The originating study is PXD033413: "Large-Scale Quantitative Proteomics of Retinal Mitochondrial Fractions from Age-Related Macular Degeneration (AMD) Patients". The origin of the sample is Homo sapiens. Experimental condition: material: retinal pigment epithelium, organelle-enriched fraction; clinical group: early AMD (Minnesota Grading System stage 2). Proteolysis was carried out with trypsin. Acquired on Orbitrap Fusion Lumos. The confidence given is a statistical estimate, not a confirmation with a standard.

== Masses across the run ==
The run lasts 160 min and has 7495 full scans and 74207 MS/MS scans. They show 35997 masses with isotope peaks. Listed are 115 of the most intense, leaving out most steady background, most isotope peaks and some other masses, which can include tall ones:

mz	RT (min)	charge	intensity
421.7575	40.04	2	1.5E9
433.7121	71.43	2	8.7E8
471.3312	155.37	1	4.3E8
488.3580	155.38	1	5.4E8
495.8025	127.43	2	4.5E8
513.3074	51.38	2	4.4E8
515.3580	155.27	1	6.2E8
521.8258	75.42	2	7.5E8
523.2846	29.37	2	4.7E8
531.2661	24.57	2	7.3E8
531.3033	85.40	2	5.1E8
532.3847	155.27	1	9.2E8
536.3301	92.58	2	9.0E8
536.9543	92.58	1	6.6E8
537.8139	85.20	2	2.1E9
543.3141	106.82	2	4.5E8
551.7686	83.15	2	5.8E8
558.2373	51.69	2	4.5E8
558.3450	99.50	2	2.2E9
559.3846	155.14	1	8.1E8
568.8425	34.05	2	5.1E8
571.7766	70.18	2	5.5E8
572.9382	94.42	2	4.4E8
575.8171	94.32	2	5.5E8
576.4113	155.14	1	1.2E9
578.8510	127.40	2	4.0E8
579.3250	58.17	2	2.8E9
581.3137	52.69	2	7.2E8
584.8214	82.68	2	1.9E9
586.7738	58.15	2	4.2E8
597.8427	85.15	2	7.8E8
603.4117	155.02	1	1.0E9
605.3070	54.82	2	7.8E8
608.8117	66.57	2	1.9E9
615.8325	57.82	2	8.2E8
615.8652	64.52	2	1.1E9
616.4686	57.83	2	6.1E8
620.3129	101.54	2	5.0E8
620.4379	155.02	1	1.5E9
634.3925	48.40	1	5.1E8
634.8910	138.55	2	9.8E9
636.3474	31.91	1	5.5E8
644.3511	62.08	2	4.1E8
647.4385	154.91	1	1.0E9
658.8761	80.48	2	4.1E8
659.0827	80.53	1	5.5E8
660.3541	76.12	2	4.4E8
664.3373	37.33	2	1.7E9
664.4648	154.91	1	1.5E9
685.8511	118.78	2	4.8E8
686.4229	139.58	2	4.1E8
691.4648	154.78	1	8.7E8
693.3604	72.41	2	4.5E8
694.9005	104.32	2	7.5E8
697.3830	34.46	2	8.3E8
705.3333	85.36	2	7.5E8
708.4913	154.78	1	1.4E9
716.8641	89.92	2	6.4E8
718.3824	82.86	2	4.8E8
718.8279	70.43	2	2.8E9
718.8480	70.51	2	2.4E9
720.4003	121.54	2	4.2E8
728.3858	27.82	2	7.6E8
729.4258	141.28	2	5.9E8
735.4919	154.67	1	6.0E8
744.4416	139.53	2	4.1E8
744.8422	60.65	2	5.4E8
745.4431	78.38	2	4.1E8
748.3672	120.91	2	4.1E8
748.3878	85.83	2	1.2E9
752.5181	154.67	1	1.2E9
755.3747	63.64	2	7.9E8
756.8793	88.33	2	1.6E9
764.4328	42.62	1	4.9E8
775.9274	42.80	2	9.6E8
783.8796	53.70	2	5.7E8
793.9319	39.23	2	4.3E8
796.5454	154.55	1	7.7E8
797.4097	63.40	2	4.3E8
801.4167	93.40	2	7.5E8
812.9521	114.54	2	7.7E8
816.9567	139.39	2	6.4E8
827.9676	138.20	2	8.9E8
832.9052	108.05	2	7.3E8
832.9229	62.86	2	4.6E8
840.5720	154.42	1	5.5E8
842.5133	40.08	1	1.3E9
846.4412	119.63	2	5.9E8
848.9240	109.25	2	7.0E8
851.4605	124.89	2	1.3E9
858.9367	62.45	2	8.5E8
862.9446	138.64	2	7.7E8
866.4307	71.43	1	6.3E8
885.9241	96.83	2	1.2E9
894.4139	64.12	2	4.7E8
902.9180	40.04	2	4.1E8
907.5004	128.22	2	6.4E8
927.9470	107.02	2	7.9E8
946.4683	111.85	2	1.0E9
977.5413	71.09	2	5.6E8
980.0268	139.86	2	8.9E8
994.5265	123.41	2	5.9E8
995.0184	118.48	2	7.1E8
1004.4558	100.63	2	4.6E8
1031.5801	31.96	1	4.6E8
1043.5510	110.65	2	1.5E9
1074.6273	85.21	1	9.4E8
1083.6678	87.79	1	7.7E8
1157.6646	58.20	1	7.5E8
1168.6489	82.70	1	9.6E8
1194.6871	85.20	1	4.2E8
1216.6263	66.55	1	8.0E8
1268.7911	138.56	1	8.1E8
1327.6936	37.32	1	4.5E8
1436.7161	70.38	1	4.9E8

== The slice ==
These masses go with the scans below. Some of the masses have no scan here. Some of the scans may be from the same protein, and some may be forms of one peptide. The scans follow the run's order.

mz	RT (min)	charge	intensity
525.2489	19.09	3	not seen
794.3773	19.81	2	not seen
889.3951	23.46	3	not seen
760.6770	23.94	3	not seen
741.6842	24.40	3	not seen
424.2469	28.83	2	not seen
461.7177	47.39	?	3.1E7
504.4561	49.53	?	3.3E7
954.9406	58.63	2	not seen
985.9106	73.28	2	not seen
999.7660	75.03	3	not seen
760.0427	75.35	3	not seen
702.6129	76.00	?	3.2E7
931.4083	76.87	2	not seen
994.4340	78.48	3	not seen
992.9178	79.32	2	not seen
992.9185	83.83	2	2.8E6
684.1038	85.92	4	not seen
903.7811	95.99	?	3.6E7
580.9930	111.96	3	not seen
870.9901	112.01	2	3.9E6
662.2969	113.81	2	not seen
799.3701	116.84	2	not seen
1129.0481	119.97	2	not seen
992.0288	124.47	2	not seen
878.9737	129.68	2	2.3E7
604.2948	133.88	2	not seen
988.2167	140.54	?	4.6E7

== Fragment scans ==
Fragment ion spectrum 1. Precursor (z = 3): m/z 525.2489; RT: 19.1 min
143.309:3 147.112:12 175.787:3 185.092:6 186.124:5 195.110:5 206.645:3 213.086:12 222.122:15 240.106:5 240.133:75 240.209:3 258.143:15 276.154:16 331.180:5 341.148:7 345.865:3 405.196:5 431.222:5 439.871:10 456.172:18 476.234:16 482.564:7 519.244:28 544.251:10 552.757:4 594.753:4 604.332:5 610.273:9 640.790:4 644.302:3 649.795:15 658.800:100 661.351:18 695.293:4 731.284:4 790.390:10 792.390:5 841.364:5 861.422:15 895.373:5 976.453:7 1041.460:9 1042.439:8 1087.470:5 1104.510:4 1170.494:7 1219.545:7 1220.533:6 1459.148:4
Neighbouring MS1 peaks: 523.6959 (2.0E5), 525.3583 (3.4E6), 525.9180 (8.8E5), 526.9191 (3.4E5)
Annotated peaks:
ion	m/z
y1	147.112
y2	276.154
y3	405.196
y4	476.234
y5	604.332
y6	661.351
y6++	331.180
y7	790.390
y8	861.422
y8++	431.222
y9	976.453
y10	1104.510
y10++	552.757
y11	1219.545
y11++	610.273
y12++	658.800
b2	258.143
b12++	649.795
y10-NH3++	544.251
b2-H2O	240.133
b6-H2O	695.293
b8-H2O	895.373
b12-H2O++	640.790
p-H2O+++	519.244
PD-CO internal	185.092
GK internal	186.124
PD internal	213.086
PDQD internal	456.172
ID: EKPDQDAEGKAEEK (confident)

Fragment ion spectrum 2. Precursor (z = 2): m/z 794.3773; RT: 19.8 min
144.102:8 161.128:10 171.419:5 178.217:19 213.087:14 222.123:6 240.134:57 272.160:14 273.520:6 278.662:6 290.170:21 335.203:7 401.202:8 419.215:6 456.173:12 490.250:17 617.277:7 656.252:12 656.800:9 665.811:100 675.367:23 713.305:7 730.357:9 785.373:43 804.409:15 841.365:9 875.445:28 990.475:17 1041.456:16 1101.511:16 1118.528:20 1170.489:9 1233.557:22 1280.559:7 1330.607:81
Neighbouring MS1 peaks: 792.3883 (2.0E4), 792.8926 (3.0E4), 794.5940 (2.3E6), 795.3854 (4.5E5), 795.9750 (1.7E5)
Annotated peaks:
ion	m/z
y2	290.170
y3	419.215
y4	490.250
y6	675.367
y7	804.409
y8	875.445
y9	990.475
y10	1118.528
y11	1233.557
y11++	617.277
y12	1330.607
y12++	665.811
b6	713.305
y2-H2O	272.160
y3-H2O	401.202
y10-NH3	1101.511
y12-H2O++	656.800
b2-H2O	240.134
b12-H2O	1280.559
p-H2O++	785.373
PD internal	213.087
PDQD internal	456.173
PDQDAE internal	656.252
ID: EKPDQDAEGKAEE[+14.0157]K (possible); else EKPDQDAEGKAEEK[+14.0157] (possible)
These differ only in where the modification sits.

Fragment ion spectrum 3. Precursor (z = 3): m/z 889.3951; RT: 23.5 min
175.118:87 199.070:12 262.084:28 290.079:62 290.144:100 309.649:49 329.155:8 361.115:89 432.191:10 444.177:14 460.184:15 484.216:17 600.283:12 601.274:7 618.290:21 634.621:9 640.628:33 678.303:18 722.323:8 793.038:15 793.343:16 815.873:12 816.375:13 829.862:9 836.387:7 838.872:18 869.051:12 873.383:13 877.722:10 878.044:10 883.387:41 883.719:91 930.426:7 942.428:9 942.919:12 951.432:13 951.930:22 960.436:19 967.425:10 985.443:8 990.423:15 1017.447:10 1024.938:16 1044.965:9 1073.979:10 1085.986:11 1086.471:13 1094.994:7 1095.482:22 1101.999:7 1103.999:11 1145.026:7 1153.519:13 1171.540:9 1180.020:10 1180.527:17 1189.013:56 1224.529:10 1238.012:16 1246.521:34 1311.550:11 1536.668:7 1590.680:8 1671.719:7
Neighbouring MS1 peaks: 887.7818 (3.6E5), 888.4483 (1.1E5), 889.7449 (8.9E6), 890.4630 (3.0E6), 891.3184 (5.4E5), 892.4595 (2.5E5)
Annotated peaks:
ion	m/z
y1	175.118
y2	290.144
y5	618.290
y5++	309.649
y8	967.425
y8++	484.216
y11++	678.303
y14++	838.872
y16++	960.436
y19++	1103.999
y20++	1153.519
y21+++	793.038
b2	290.079
b3	361.115
b4	460.184
b9	990.423
b11	1224.529
b12	1311.550
b14	1536.668
b18++	1024.938
b21++	1189.013
b22++	1246.521
y5-H2O	600.283
y14-H2O++	829.862
y16-H2O++	951.432
y16-NH3++	951.930
y18-NH3++	1044.965
y19-H2O++	1094.994
y19-NH3++	1095.482
y20-NH3++	1145.026
y21-NH3++	1180.527
b21-H2O++	1180.020
b22-NH3++	1238.012
a2	262.084
p-H2O+++	883.387
p-NH3+++	883.719
DGR internal	329.155
DGRD internal	444.177
ID: C[+57.0215]EAVTADSRPHSPQYPHDGRDDR (confident)

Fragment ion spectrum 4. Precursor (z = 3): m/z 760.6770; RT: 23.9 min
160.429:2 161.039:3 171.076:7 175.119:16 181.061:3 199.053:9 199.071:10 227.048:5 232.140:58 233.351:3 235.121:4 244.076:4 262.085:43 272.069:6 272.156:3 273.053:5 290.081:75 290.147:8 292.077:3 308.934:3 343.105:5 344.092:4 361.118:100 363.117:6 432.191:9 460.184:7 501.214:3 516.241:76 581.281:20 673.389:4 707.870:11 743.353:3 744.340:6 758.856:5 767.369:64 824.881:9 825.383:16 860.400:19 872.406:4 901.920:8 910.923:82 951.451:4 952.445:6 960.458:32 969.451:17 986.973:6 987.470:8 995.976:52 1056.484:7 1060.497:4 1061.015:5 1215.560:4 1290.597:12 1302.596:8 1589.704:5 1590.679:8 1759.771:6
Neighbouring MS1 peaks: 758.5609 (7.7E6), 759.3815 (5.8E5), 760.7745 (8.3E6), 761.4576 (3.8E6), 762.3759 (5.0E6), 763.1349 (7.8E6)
Against scan 3, this peptide measures about 386.15 Da lighter. The peaks in common include that scan's b2, b3, b4 and y1. Shifted by that mass, divided by the ion's charge: scan 3's y5 to 232.140 (y2 here), y8 to 581.281 (y5 here), y16++ to 767.369 (y13++ here), y19++ to 910.923 (y16++ here), y20++ to 960.458 (y17++ here).
Annotated peaks:
ion	m/z
y1	175.119
y2	232.140
y5	581.281
y6	744.340
y7	872.406
y8	969.451
y9	1056.484
y11	1290.597
y13++	767.369
y14++	824.881
y15++	860.400
y16++	910.923
y17++	960.458
y18++	995.976
y19++	1060.497
b2	290.081
b3	361.118
b4	460.184
y13-NH3++	758.856
y16-H2O++	901.920
y18-H2O++	986.973
y18-NH3++	987.470
b2-H2O	272.069
b3-H2O	343.105
a2	262.085
a4	432.191
PH internal	235.121
y14++ 13C	825.383
ID: C[+57.0215]EAVTADSRPHSPQYPHDGR (confident)

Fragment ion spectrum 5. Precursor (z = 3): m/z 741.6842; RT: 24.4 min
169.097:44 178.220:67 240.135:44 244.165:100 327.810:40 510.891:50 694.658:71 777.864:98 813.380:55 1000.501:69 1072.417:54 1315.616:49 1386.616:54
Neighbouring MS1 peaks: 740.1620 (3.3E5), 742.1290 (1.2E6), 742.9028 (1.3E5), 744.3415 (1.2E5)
Annotated peaks:
ion	m/z
y2	244.165
y9	1000.501
y12	1315.616
y13	1386.616
y15++	777.864
y16++	813.380
b3	240.135
AP internal	169.097
ID: AAPAESAAPAAGEEPSKEEGEPK (probable)

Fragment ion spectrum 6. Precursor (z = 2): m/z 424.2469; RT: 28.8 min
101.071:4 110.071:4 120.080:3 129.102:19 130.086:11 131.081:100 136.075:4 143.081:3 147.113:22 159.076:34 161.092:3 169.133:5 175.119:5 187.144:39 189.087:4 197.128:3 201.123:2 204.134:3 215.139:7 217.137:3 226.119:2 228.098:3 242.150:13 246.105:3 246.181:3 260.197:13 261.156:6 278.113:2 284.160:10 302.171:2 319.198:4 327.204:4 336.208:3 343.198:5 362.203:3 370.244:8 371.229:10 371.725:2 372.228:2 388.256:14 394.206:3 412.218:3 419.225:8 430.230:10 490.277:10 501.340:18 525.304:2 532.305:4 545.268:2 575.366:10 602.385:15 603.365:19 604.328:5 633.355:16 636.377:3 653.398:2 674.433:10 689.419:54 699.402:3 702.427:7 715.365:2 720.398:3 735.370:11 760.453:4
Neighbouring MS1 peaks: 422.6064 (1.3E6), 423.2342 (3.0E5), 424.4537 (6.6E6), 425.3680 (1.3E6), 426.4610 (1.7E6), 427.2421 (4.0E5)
Annotated peaks:
ion	m/z
y1	147.113
y2	260.197
y3	388.256
y4	501.340
y5	602.385
y6	689.419
y7	760.453
b2	159.076
b3	246.105
y1-H2O	129.102
y1-NH3	130.086
y3-H2O	370.244
y3-NH3	371.229
y6-H2O++	336.208
y7-H2O++	371.725
b3-H2O	228.098
a2	131.081
ST-CO internal	161.092
TI-CO internal	187.144
ST internal	189.087
TI-H2O internal	197.128
TI internal	215.139
IQ internal	242.150
STI-H2O internal	284.160
STI internal	302.171
TIQ internal	343.198
STIQ internal	430.230
imm Q	101.071
ID: SASTIQLK (confident)

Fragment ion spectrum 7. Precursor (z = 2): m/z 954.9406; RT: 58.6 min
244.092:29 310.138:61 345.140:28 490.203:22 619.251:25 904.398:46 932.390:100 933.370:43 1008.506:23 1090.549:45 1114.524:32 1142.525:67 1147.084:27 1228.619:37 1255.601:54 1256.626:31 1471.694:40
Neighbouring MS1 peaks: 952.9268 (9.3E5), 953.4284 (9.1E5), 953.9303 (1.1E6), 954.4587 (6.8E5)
Annotated peaks:
ion	m/z
y2	310.138
b4	490.203
b5	619.251
b8	932.390
b10	1142.525
b11	1255.601
b13	1471.694
a8	904.398
a10	1114.524
DQ internal	244.092
TDQ internal	345.140
ID: RSMDEANQPLLTDQYQ (probable)

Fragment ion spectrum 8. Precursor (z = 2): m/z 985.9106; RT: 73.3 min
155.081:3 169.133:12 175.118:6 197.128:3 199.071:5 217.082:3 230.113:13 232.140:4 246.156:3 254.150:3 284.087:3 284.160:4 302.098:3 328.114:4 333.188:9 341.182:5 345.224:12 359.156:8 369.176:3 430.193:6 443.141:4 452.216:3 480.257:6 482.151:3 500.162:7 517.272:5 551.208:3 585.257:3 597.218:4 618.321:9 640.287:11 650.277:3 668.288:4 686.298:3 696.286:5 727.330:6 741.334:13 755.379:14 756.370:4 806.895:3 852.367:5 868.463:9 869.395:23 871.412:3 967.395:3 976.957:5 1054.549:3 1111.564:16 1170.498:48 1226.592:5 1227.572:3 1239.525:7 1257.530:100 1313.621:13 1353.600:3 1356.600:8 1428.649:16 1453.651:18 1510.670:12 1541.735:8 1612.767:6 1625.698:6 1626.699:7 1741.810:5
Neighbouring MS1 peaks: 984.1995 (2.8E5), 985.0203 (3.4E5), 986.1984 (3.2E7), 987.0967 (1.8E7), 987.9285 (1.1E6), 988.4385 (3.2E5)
Annotated peaks:
ion	m/z
y1	175.118
y2	246.156
y3	333.188
y4	480.257
y5	640.287
y6	741.334
y7	869.395
y9	1170.498
y10	1257.530
y11	1356.600
y12	1453.651
y12++	727.330
y13	1510.670
y14	1625.698
b2	217.082
y7-NH3	852.367
y8-NH3	967.395
y10-H2O	1239.525
b2-H2O	199.071
b3-H2O	328.114
b4-H2O	443.141
b5-H2O	500.162
b6-H2O	597.218
b7-H2O	696.286
GP internal	155.081
PV-CO internal	169.133
PV internal	197.128
QT internal	230.113
GPV internal	254.150
EDG-H2O internal	284.087
PVS internal	284.160
EDG internal	302.098
GPVS internal	341.182
DGPV internal	369.176
y14 13C	1626.699
ID: ESEDGPVSWDQTC[+57.0215]FSAR (confident)

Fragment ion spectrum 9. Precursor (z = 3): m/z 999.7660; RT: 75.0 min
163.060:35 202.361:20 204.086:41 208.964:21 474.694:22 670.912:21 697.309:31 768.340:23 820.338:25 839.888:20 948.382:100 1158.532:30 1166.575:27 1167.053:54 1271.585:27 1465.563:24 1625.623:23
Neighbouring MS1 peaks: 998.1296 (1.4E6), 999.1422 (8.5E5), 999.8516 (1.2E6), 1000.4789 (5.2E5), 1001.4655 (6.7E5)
Annotated peaks:
ion	m/z
y5	697.309
y6	768.340
y12	1625.623
b7	820.338
b8	948.382
b8++	474.694
b10	1158.532
b11	1271.585
ID: RSM[+15.9949]DEANQPLLTDQYQC[+57.0215]YAEEYEK (probable)

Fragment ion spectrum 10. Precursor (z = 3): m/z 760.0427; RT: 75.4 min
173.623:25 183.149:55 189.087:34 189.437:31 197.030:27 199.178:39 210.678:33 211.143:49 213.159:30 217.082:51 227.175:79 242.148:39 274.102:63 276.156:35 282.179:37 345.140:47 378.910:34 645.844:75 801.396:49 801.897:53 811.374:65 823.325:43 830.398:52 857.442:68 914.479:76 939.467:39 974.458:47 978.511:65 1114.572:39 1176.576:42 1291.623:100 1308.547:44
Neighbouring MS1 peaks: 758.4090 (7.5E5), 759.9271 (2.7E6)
Annotated peaks: no ion series assigned
ID: not identified

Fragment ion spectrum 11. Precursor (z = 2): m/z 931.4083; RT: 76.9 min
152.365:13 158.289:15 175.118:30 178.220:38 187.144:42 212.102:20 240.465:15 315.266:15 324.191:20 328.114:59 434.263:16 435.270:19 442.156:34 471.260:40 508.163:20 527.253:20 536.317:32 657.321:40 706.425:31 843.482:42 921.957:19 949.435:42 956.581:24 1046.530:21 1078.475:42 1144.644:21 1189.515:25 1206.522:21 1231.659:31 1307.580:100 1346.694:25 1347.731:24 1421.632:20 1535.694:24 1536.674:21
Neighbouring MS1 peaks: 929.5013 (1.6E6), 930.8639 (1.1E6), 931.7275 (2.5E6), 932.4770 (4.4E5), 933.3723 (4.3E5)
Annotated peaks: no ion series assigned
ID: none found

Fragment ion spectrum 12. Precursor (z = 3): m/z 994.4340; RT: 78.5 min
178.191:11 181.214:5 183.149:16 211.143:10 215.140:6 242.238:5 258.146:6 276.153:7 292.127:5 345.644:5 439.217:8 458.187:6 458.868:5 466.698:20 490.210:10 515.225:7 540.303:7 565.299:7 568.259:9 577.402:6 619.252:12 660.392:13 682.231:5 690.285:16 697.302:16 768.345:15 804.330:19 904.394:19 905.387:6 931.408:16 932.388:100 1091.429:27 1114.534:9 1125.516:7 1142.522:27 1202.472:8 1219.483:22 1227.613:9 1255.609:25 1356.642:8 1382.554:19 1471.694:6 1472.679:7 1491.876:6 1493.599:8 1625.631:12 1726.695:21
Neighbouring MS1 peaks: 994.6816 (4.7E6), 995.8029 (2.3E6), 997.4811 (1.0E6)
Against scan 9, the neutral mass is about 16.00 Da lighter. Recurring here: that scan's y5, y6 and y12. Shifted by that mass, divided by the ion's charge: scan 9's b7 to 804.330, b8 to 932.388, b8++ to 466.698, b10 to 1142.522, b11 to 1255.609.
Annotated peaks:
ion	m/z
y2	276.153
y3	439.217
y4	568.259
y5	697.302
y6	768.345
y7	931.408
y8	1091.429
y9	1219.483
y10	1382.554
y12	1625.631
y13	1726.695
b4	490.210
b5	619.252
b6	690.285
b6++	345.644
b7	804.330
b8	932.388
b8++	466.698
b9++	515.225
b10	1142.522
b11	1255.609
b12	1356.642
b13	1471.694
y2-H2O	258.146
y9-NH3	1202.472
y11-NH3	1493.599
b8-NH3++	458.187
b10-NH3	1125.516
a8	904.394
a10	1114.534
a11	1227.613
PL-CO internal	183.149
PL internal	211.143
LT internal	215.140
QY internal	292.127
PLLTD internal	540.303
ID: RSMDEANQPLLTDQYQC[+57.0215]YAEEYEK (confident)

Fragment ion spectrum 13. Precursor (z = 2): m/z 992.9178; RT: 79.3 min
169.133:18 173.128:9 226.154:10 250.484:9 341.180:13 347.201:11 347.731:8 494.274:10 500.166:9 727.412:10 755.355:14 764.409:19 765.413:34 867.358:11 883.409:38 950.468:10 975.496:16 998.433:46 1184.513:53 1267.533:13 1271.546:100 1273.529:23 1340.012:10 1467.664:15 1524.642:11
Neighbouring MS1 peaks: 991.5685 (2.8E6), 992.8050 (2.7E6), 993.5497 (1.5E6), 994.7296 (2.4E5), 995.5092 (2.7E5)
Compared with scan 8, the neutral mass is about 14.01 Da heavier. Shifted by that mass: that scan's y3 to 347.201, y4 to 494.274, y6 to 755.355, y7 to 883.409, y9 to 1184.513.
Annotated peaks:
ion	m/z
y3	347.201
y4	494.274
y6	755.355
y7	883.409
y8	998.433
y9	1184.513
y10	1271.546
y12	1467.664
b5-H2O	500.166
GPVS internal	341.180
ID: ESEDGPVSWDQTC[+57.0215]FSAR[+14.0157] (probable)

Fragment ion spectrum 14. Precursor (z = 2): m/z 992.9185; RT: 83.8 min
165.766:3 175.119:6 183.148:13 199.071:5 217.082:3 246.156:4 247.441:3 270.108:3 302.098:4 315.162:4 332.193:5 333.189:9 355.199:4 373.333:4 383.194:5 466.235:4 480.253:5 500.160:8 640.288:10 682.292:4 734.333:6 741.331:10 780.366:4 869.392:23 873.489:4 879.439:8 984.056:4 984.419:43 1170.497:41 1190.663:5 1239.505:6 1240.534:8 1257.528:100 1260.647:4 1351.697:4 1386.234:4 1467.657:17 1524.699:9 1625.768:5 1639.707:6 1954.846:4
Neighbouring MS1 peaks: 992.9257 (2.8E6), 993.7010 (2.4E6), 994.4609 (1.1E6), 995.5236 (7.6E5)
Compared with scan 8, the neutral mass is about 14.02 Da heavier. Shared peaks include scan 8's b2, y1, y2, y3 and y4. Shifted by that mass, divided by the ion's charge: scan 8's y12 to 1467.657, y12++ to 734.333, y13 to 1524.699, y14 to 1639.707.
Annotated peaks:
ion	m/z
y1	175.119
y2	246.156
y3	333.189
y4	480.253
y12	1467.657
y12++	734.333
y13	1524.699
y14	1639.707
b2	217.082
b2-H2O	199.071
b5-H2O	500.160
p-NH3++	984.419
DGP internal	270.108
EDG internal	302.098
ID: ESEDGPVSWDQTC[+71.0371]FSAR (likely)

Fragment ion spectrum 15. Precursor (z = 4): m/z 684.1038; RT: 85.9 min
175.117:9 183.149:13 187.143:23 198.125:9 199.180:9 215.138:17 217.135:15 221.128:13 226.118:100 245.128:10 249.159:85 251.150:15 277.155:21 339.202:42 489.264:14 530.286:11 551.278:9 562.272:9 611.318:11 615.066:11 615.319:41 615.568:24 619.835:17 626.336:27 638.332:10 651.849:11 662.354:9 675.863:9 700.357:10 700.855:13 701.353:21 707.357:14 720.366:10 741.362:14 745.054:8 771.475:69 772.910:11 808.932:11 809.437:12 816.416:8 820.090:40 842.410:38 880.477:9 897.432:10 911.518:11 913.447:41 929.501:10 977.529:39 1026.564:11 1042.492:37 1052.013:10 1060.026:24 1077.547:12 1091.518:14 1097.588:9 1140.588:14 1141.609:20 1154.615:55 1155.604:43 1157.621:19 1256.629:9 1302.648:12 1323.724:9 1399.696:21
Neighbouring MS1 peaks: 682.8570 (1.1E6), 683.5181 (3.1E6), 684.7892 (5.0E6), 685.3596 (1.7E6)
Annotated peaks:
ion	m/z
y1	175.117
y5	626.336
y6	741.362
y7	842.410
y8	913.447
y9	1042.492
y11	1302.648
y12	1399.696
y12++	700.357
y18++	1060.026
y21++++	615.066
b2	277.155
b9-H2O++	530.286
a2	249.159
PQI internal	339.202
PQIPD internal	551.278
PDHLKE internal	720.366
y12++ 13C	700.855
y12++ 13C2	701.353
ID: IYPQIPDHLKEPFLEATDNSHLR (probable)

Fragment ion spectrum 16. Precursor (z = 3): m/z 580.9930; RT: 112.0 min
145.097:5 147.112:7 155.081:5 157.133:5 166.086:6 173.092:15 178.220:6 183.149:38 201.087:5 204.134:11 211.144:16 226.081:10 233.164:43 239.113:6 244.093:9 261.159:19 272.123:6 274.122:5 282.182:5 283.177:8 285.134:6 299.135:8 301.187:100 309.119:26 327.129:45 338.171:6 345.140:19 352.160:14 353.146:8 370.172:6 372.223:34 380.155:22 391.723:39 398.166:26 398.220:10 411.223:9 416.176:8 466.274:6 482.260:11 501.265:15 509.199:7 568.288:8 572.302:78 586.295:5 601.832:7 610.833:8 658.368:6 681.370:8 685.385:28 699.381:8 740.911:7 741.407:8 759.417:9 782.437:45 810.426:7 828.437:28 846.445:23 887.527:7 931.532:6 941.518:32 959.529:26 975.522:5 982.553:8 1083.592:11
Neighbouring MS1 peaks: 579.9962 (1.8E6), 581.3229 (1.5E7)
Annotated peaks:
ion	m/z
y1	147.112
y2	204.134
y3	301.187
y4	372.223
y5	501.265
y6	572.302
y7	685.385
y8	782.437
y8++	391.723
y10	982.553
y11	1083.592
y12++	610.833
y14++	740.911
b2	261.159
b5	658.368
b6	759.417
b7	846.445
b8	959.529
y3-H2O	283.177
y12-H2O++	601.832
b6-H2O	741.407
b7-H2O	828.437
b8-H2O	941.518
a2	233.164
a8	931.532
PG internal	155.081
AE-CO internal	173.092
LP-CO internal	183.149
AE internal	201.087
LP internal	211.144
HT internal	239.113
AEA internal	272.123
PIA internal	282.182
FH internal	285.134
LFH internal	398.220
PIAE internal	411.223
PIAEA internal	482.260
ID: LFLFHTSLPIAEAPGK (confident)

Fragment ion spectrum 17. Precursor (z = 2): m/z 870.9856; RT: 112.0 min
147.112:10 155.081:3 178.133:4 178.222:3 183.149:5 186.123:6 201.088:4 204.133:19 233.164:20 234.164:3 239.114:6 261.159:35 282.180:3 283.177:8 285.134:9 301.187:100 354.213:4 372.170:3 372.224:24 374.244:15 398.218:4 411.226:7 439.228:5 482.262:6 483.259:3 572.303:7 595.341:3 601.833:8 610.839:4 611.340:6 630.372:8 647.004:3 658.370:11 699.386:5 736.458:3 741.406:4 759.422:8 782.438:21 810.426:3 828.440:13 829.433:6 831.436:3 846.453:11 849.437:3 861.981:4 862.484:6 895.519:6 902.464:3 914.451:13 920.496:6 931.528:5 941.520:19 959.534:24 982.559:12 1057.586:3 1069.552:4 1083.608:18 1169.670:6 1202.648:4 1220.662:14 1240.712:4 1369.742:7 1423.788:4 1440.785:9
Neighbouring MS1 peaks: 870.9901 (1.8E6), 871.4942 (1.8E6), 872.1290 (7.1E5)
Same neutral mass as scan 16, at another charge and at about the same time. Recurring here: that scan's y2, y3, y4, y6, y8, y10, y11 and y12++.
Annotated peaks:
ion	m/z
y1	147.112
y2	204.133
y3	301.187
y4	372.224
y6	572.303
y8	782.438
y9	895.519
y10	982.559
y11	1083.608
y12	1220.662
y12++	610.839
b2	261.159
b3	374.244
b5	658.370
b6	759.422
b7	846.453
b8	959.534
b10	1169.670
b11	1240.712
b12	1369.742
b13	1440.785
y2-H2O	186.123
y3-H2O	283.177
y4-H2O	354.213
y5-H2O	483.259
y12-H2O	1202.648
y12-H2O++	601.833
b6-H2O	741.406
b7-H2O	828.440
b8-H2O	941.520
a2	233.164
a5	630.372
p-H2O++	861.981
PG internal	155.081
AE internal	201.088
HT internal	239.114
PIA internal	282.180
FH internal	285.134
LFH internal	398.218
PIAE internal	411.226
HTSL internal	439.228
PIAEA internal	482.262
y12++ 13C	611.340
p-H2O++ 13C	862.484
ID: LFLFHTSLPIAEAPGK (confident)

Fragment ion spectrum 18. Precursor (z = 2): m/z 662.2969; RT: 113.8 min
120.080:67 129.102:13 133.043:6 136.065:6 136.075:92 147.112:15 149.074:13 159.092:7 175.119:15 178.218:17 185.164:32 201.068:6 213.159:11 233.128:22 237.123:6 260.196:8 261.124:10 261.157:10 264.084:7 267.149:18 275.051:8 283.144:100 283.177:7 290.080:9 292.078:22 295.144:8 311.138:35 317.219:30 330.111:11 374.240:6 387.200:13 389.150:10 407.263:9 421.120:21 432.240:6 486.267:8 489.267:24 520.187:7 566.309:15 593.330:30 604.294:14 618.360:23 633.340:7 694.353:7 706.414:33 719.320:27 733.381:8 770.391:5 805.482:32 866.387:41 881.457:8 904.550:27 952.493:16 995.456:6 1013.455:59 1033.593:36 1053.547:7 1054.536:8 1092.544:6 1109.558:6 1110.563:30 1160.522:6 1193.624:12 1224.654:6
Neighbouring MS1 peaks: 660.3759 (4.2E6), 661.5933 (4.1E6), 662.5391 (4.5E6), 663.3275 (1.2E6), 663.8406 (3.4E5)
Annotated peaks: no ion series assigned
ID: unidentified
Several fragments fit a peptide of similar m/z: MC[+57.0215]EVVLGEFLK [z=2] - y1 147.112, y2 260.196, b2 292.078, y3 407.263, b3 421.120, b4 520.187, y5 593.330, y6 706.414, y7 805.482, y8 904.550, y9 1033.593, y10 1193.624

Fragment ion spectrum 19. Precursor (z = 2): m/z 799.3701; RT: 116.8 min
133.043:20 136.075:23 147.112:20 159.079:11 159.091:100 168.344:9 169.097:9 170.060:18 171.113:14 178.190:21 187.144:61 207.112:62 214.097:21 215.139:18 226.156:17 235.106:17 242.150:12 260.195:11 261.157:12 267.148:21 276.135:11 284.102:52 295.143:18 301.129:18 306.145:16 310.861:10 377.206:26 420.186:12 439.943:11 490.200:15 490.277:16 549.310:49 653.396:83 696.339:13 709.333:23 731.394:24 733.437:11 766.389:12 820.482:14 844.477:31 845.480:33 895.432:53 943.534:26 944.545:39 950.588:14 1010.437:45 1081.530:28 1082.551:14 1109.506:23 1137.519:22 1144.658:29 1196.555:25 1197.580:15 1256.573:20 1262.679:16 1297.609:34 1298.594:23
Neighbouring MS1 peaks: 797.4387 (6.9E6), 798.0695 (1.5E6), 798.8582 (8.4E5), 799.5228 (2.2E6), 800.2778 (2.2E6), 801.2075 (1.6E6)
Annotated peaks:
ion	m/z
y1	147.112
y3	377.206
y4	490.277
y6	766.389
y7	895.432
y9	1081.530
y10	1196.555
y11	1297.609
b2	301.129
b2-NH3	284.102
imm W	159.091
ID: WNTDSVEEFLSE[+14.0157]K (probable)

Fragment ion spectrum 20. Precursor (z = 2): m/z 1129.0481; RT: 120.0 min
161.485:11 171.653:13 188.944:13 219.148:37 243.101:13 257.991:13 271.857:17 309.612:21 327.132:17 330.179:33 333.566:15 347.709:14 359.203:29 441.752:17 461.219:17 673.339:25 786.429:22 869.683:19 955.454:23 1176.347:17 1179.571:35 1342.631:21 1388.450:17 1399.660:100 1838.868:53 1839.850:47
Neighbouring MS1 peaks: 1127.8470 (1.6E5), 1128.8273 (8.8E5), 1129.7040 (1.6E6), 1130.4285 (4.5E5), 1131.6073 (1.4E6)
Annotated peaks:
ion	m/z
y3	359.203
y5	673.339
y6	786.429
y11	1399.660
y15	1838.868
y16++	955.454
b11	1179.571
b12	1342.631
b3-H2O	330.179
a2	219.148
PDN internal	327.132
ID: FVTAPDNLGYTYEIQWPSR (probable)

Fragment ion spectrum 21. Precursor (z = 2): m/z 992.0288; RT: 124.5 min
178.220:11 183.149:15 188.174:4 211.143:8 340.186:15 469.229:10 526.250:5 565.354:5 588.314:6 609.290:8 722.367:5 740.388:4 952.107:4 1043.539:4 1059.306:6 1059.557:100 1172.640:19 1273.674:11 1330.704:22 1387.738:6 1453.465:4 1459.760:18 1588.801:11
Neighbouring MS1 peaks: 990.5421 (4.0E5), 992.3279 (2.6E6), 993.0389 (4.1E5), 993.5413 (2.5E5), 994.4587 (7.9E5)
Annotated peaks:
ion	m/z
y5	588.314
y9	1059.557
y10	1172.640
y11	1273.674
y12	1330.704
y13	1459.760
y14	1588.801
PL-CO internal	183.149
PL internal	211.143
PLE internal	340.186
PLEE internal	469.229
PLEEG internal	526.250
ID: IAPLEEGTLPFNLAE[+14.0157]AQR (unlikely); else IAPLEEGTLPFNLAEAQR[+14.0157] (unlikely)
These differ only in where the modification sits.

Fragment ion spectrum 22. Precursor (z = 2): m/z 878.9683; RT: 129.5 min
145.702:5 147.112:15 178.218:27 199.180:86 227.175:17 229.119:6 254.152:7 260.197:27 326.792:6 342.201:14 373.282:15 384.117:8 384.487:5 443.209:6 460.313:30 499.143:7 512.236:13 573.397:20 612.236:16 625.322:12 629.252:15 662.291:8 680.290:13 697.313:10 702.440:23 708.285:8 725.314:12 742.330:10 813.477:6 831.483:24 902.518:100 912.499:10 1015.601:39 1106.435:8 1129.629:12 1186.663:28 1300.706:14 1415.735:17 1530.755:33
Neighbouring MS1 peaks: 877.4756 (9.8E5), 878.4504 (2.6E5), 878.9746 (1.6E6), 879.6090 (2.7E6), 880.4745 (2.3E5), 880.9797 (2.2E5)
Annotated peaks:
ion	m/z
y1	147.112
y2	260.197
y3	373.282
y4	460.313
y5	573.397
y6	702.440
y7	831.483
y8	902.518
y9	1015.601
y11	1186.663
y12	1300.706
y13	1415.735
y14	1530.755
b2	227.175
b3	342.201
b7	742.330
y7-H2O	813.477
b7-NH3	725.314
a2	199.180
LD internal	229.119
ID: LLDDNGNIAEELSILK (confident)

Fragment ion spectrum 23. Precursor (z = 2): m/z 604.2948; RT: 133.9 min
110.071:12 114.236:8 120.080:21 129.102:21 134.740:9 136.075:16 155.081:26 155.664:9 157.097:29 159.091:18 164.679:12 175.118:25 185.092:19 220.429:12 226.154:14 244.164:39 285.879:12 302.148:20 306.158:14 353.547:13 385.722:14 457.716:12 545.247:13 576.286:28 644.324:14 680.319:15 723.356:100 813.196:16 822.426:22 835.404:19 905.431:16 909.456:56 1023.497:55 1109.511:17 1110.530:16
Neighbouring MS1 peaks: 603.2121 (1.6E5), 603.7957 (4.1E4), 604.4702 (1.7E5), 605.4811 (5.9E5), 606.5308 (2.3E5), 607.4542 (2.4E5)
Annotated peaks:
ion	m/z
y1	175.118
y4	576.286
y5	723.356
y6	822.426
y7	909.456
y8	1023.497
b2	185.092
a2	157.097
imm F	120.080
imm W	159.091
ID: SPNSVFSQWR (confident)

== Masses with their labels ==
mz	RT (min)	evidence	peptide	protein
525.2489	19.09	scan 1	EKPDQDAEGKAEEK	BASP1
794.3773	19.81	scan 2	EKPDQDAEGKAEE[+14.0157]K (site uncertain)	BASP1
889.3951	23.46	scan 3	C[+57.0215]EAVTADSRPHSPQYPHDGRDDR	TYRP1
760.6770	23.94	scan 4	C[+57.0215]EAVTADSRPHSPQYPHDGR	TYRP1
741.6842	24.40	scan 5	AAPAESAAPAAGEEPSKEEGEPK	BASP1
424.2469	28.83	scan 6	SASTIQLK	SLC39A12
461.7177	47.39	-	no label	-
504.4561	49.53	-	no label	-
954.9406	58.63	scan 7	RSMDEANQPLLTDQYQ	TYRP1
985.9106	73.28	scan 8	ESEDGPVSWDQTC[+57.0215]FSAR	SLC39A12
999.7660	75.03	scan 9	RSM[+15.9949]DEANQPLLTDQYQC[+57.0215]YAEEYEK	TYRP1
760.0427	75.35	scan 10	no label	-
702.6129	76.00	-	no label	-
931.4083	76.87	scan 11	no label	-
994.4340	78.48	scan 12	RSMDEANQPLLTDQYQC[+57.0215]YAEEYEK	TYRP1
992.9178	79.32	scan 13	ESEDGPVSWDQTC[+57.0215]FSAR[+14.0157]	SLC39A12
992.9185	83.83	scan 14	ESEDGPVSWDQTC[+71.0371]FSAR (uncertain)	SLC39A12, if the peptide is right
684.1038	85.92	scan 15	IYPQIPDHLKEPFLEATDNSHLR	SQLE
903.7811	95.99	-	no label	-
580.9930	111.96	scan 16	LFLFHTSLPIAEAPGK	SEC24C
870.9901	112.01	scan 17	LFLFHTSLPIAEAPGK	SEC24C
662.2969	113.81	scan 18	no label	-
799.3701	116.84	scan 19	WNTDSVEEFLSE[+14.0157]K	SELENOF
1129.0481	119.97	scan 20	FVTAPDNLGYTYEIQWPSR	TYRP1
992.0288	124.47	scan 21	IAPLEEGTLPFNLAE[+14.0157]AQR (only a guess)	SLC25A13, if the peptide is right
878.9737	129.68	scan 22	LLDDNGNIAEELSILK	SELENOF
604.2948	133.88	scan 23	SPNSVFSQWR	TYRP1
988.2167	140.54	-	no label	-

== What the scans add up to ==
- Scans 1, 2 and 5: 2 peptides of Brain acid soluble protein 1 (BASP1, P80723). These scans cover residues 56-69 and 127-149 of its 227 residues.
- Scans 3, 4, 7, 9, 12, 20 and 23: 6 peptides of 5,6-dihydroxyindole-2-carboxylic acid oxidase (TYRP1, P17643). These scans cover residues 65-87, 278-287, 453-471 and 505-528 of its 537 residues.
- Scans 6, 8 and 13: 2 peptides of Zinc transporter ZIP12 (SLC39A12, Q504Y0). These scans cover residues 298-314 and 505-512 of its 691 residues. Scan 14 may belong here too.
- Scans 19 and 22: 2 peptides of Selenoprotein F (SELENOF, O60613). These scans cover residues 133-161 of its 165 residues.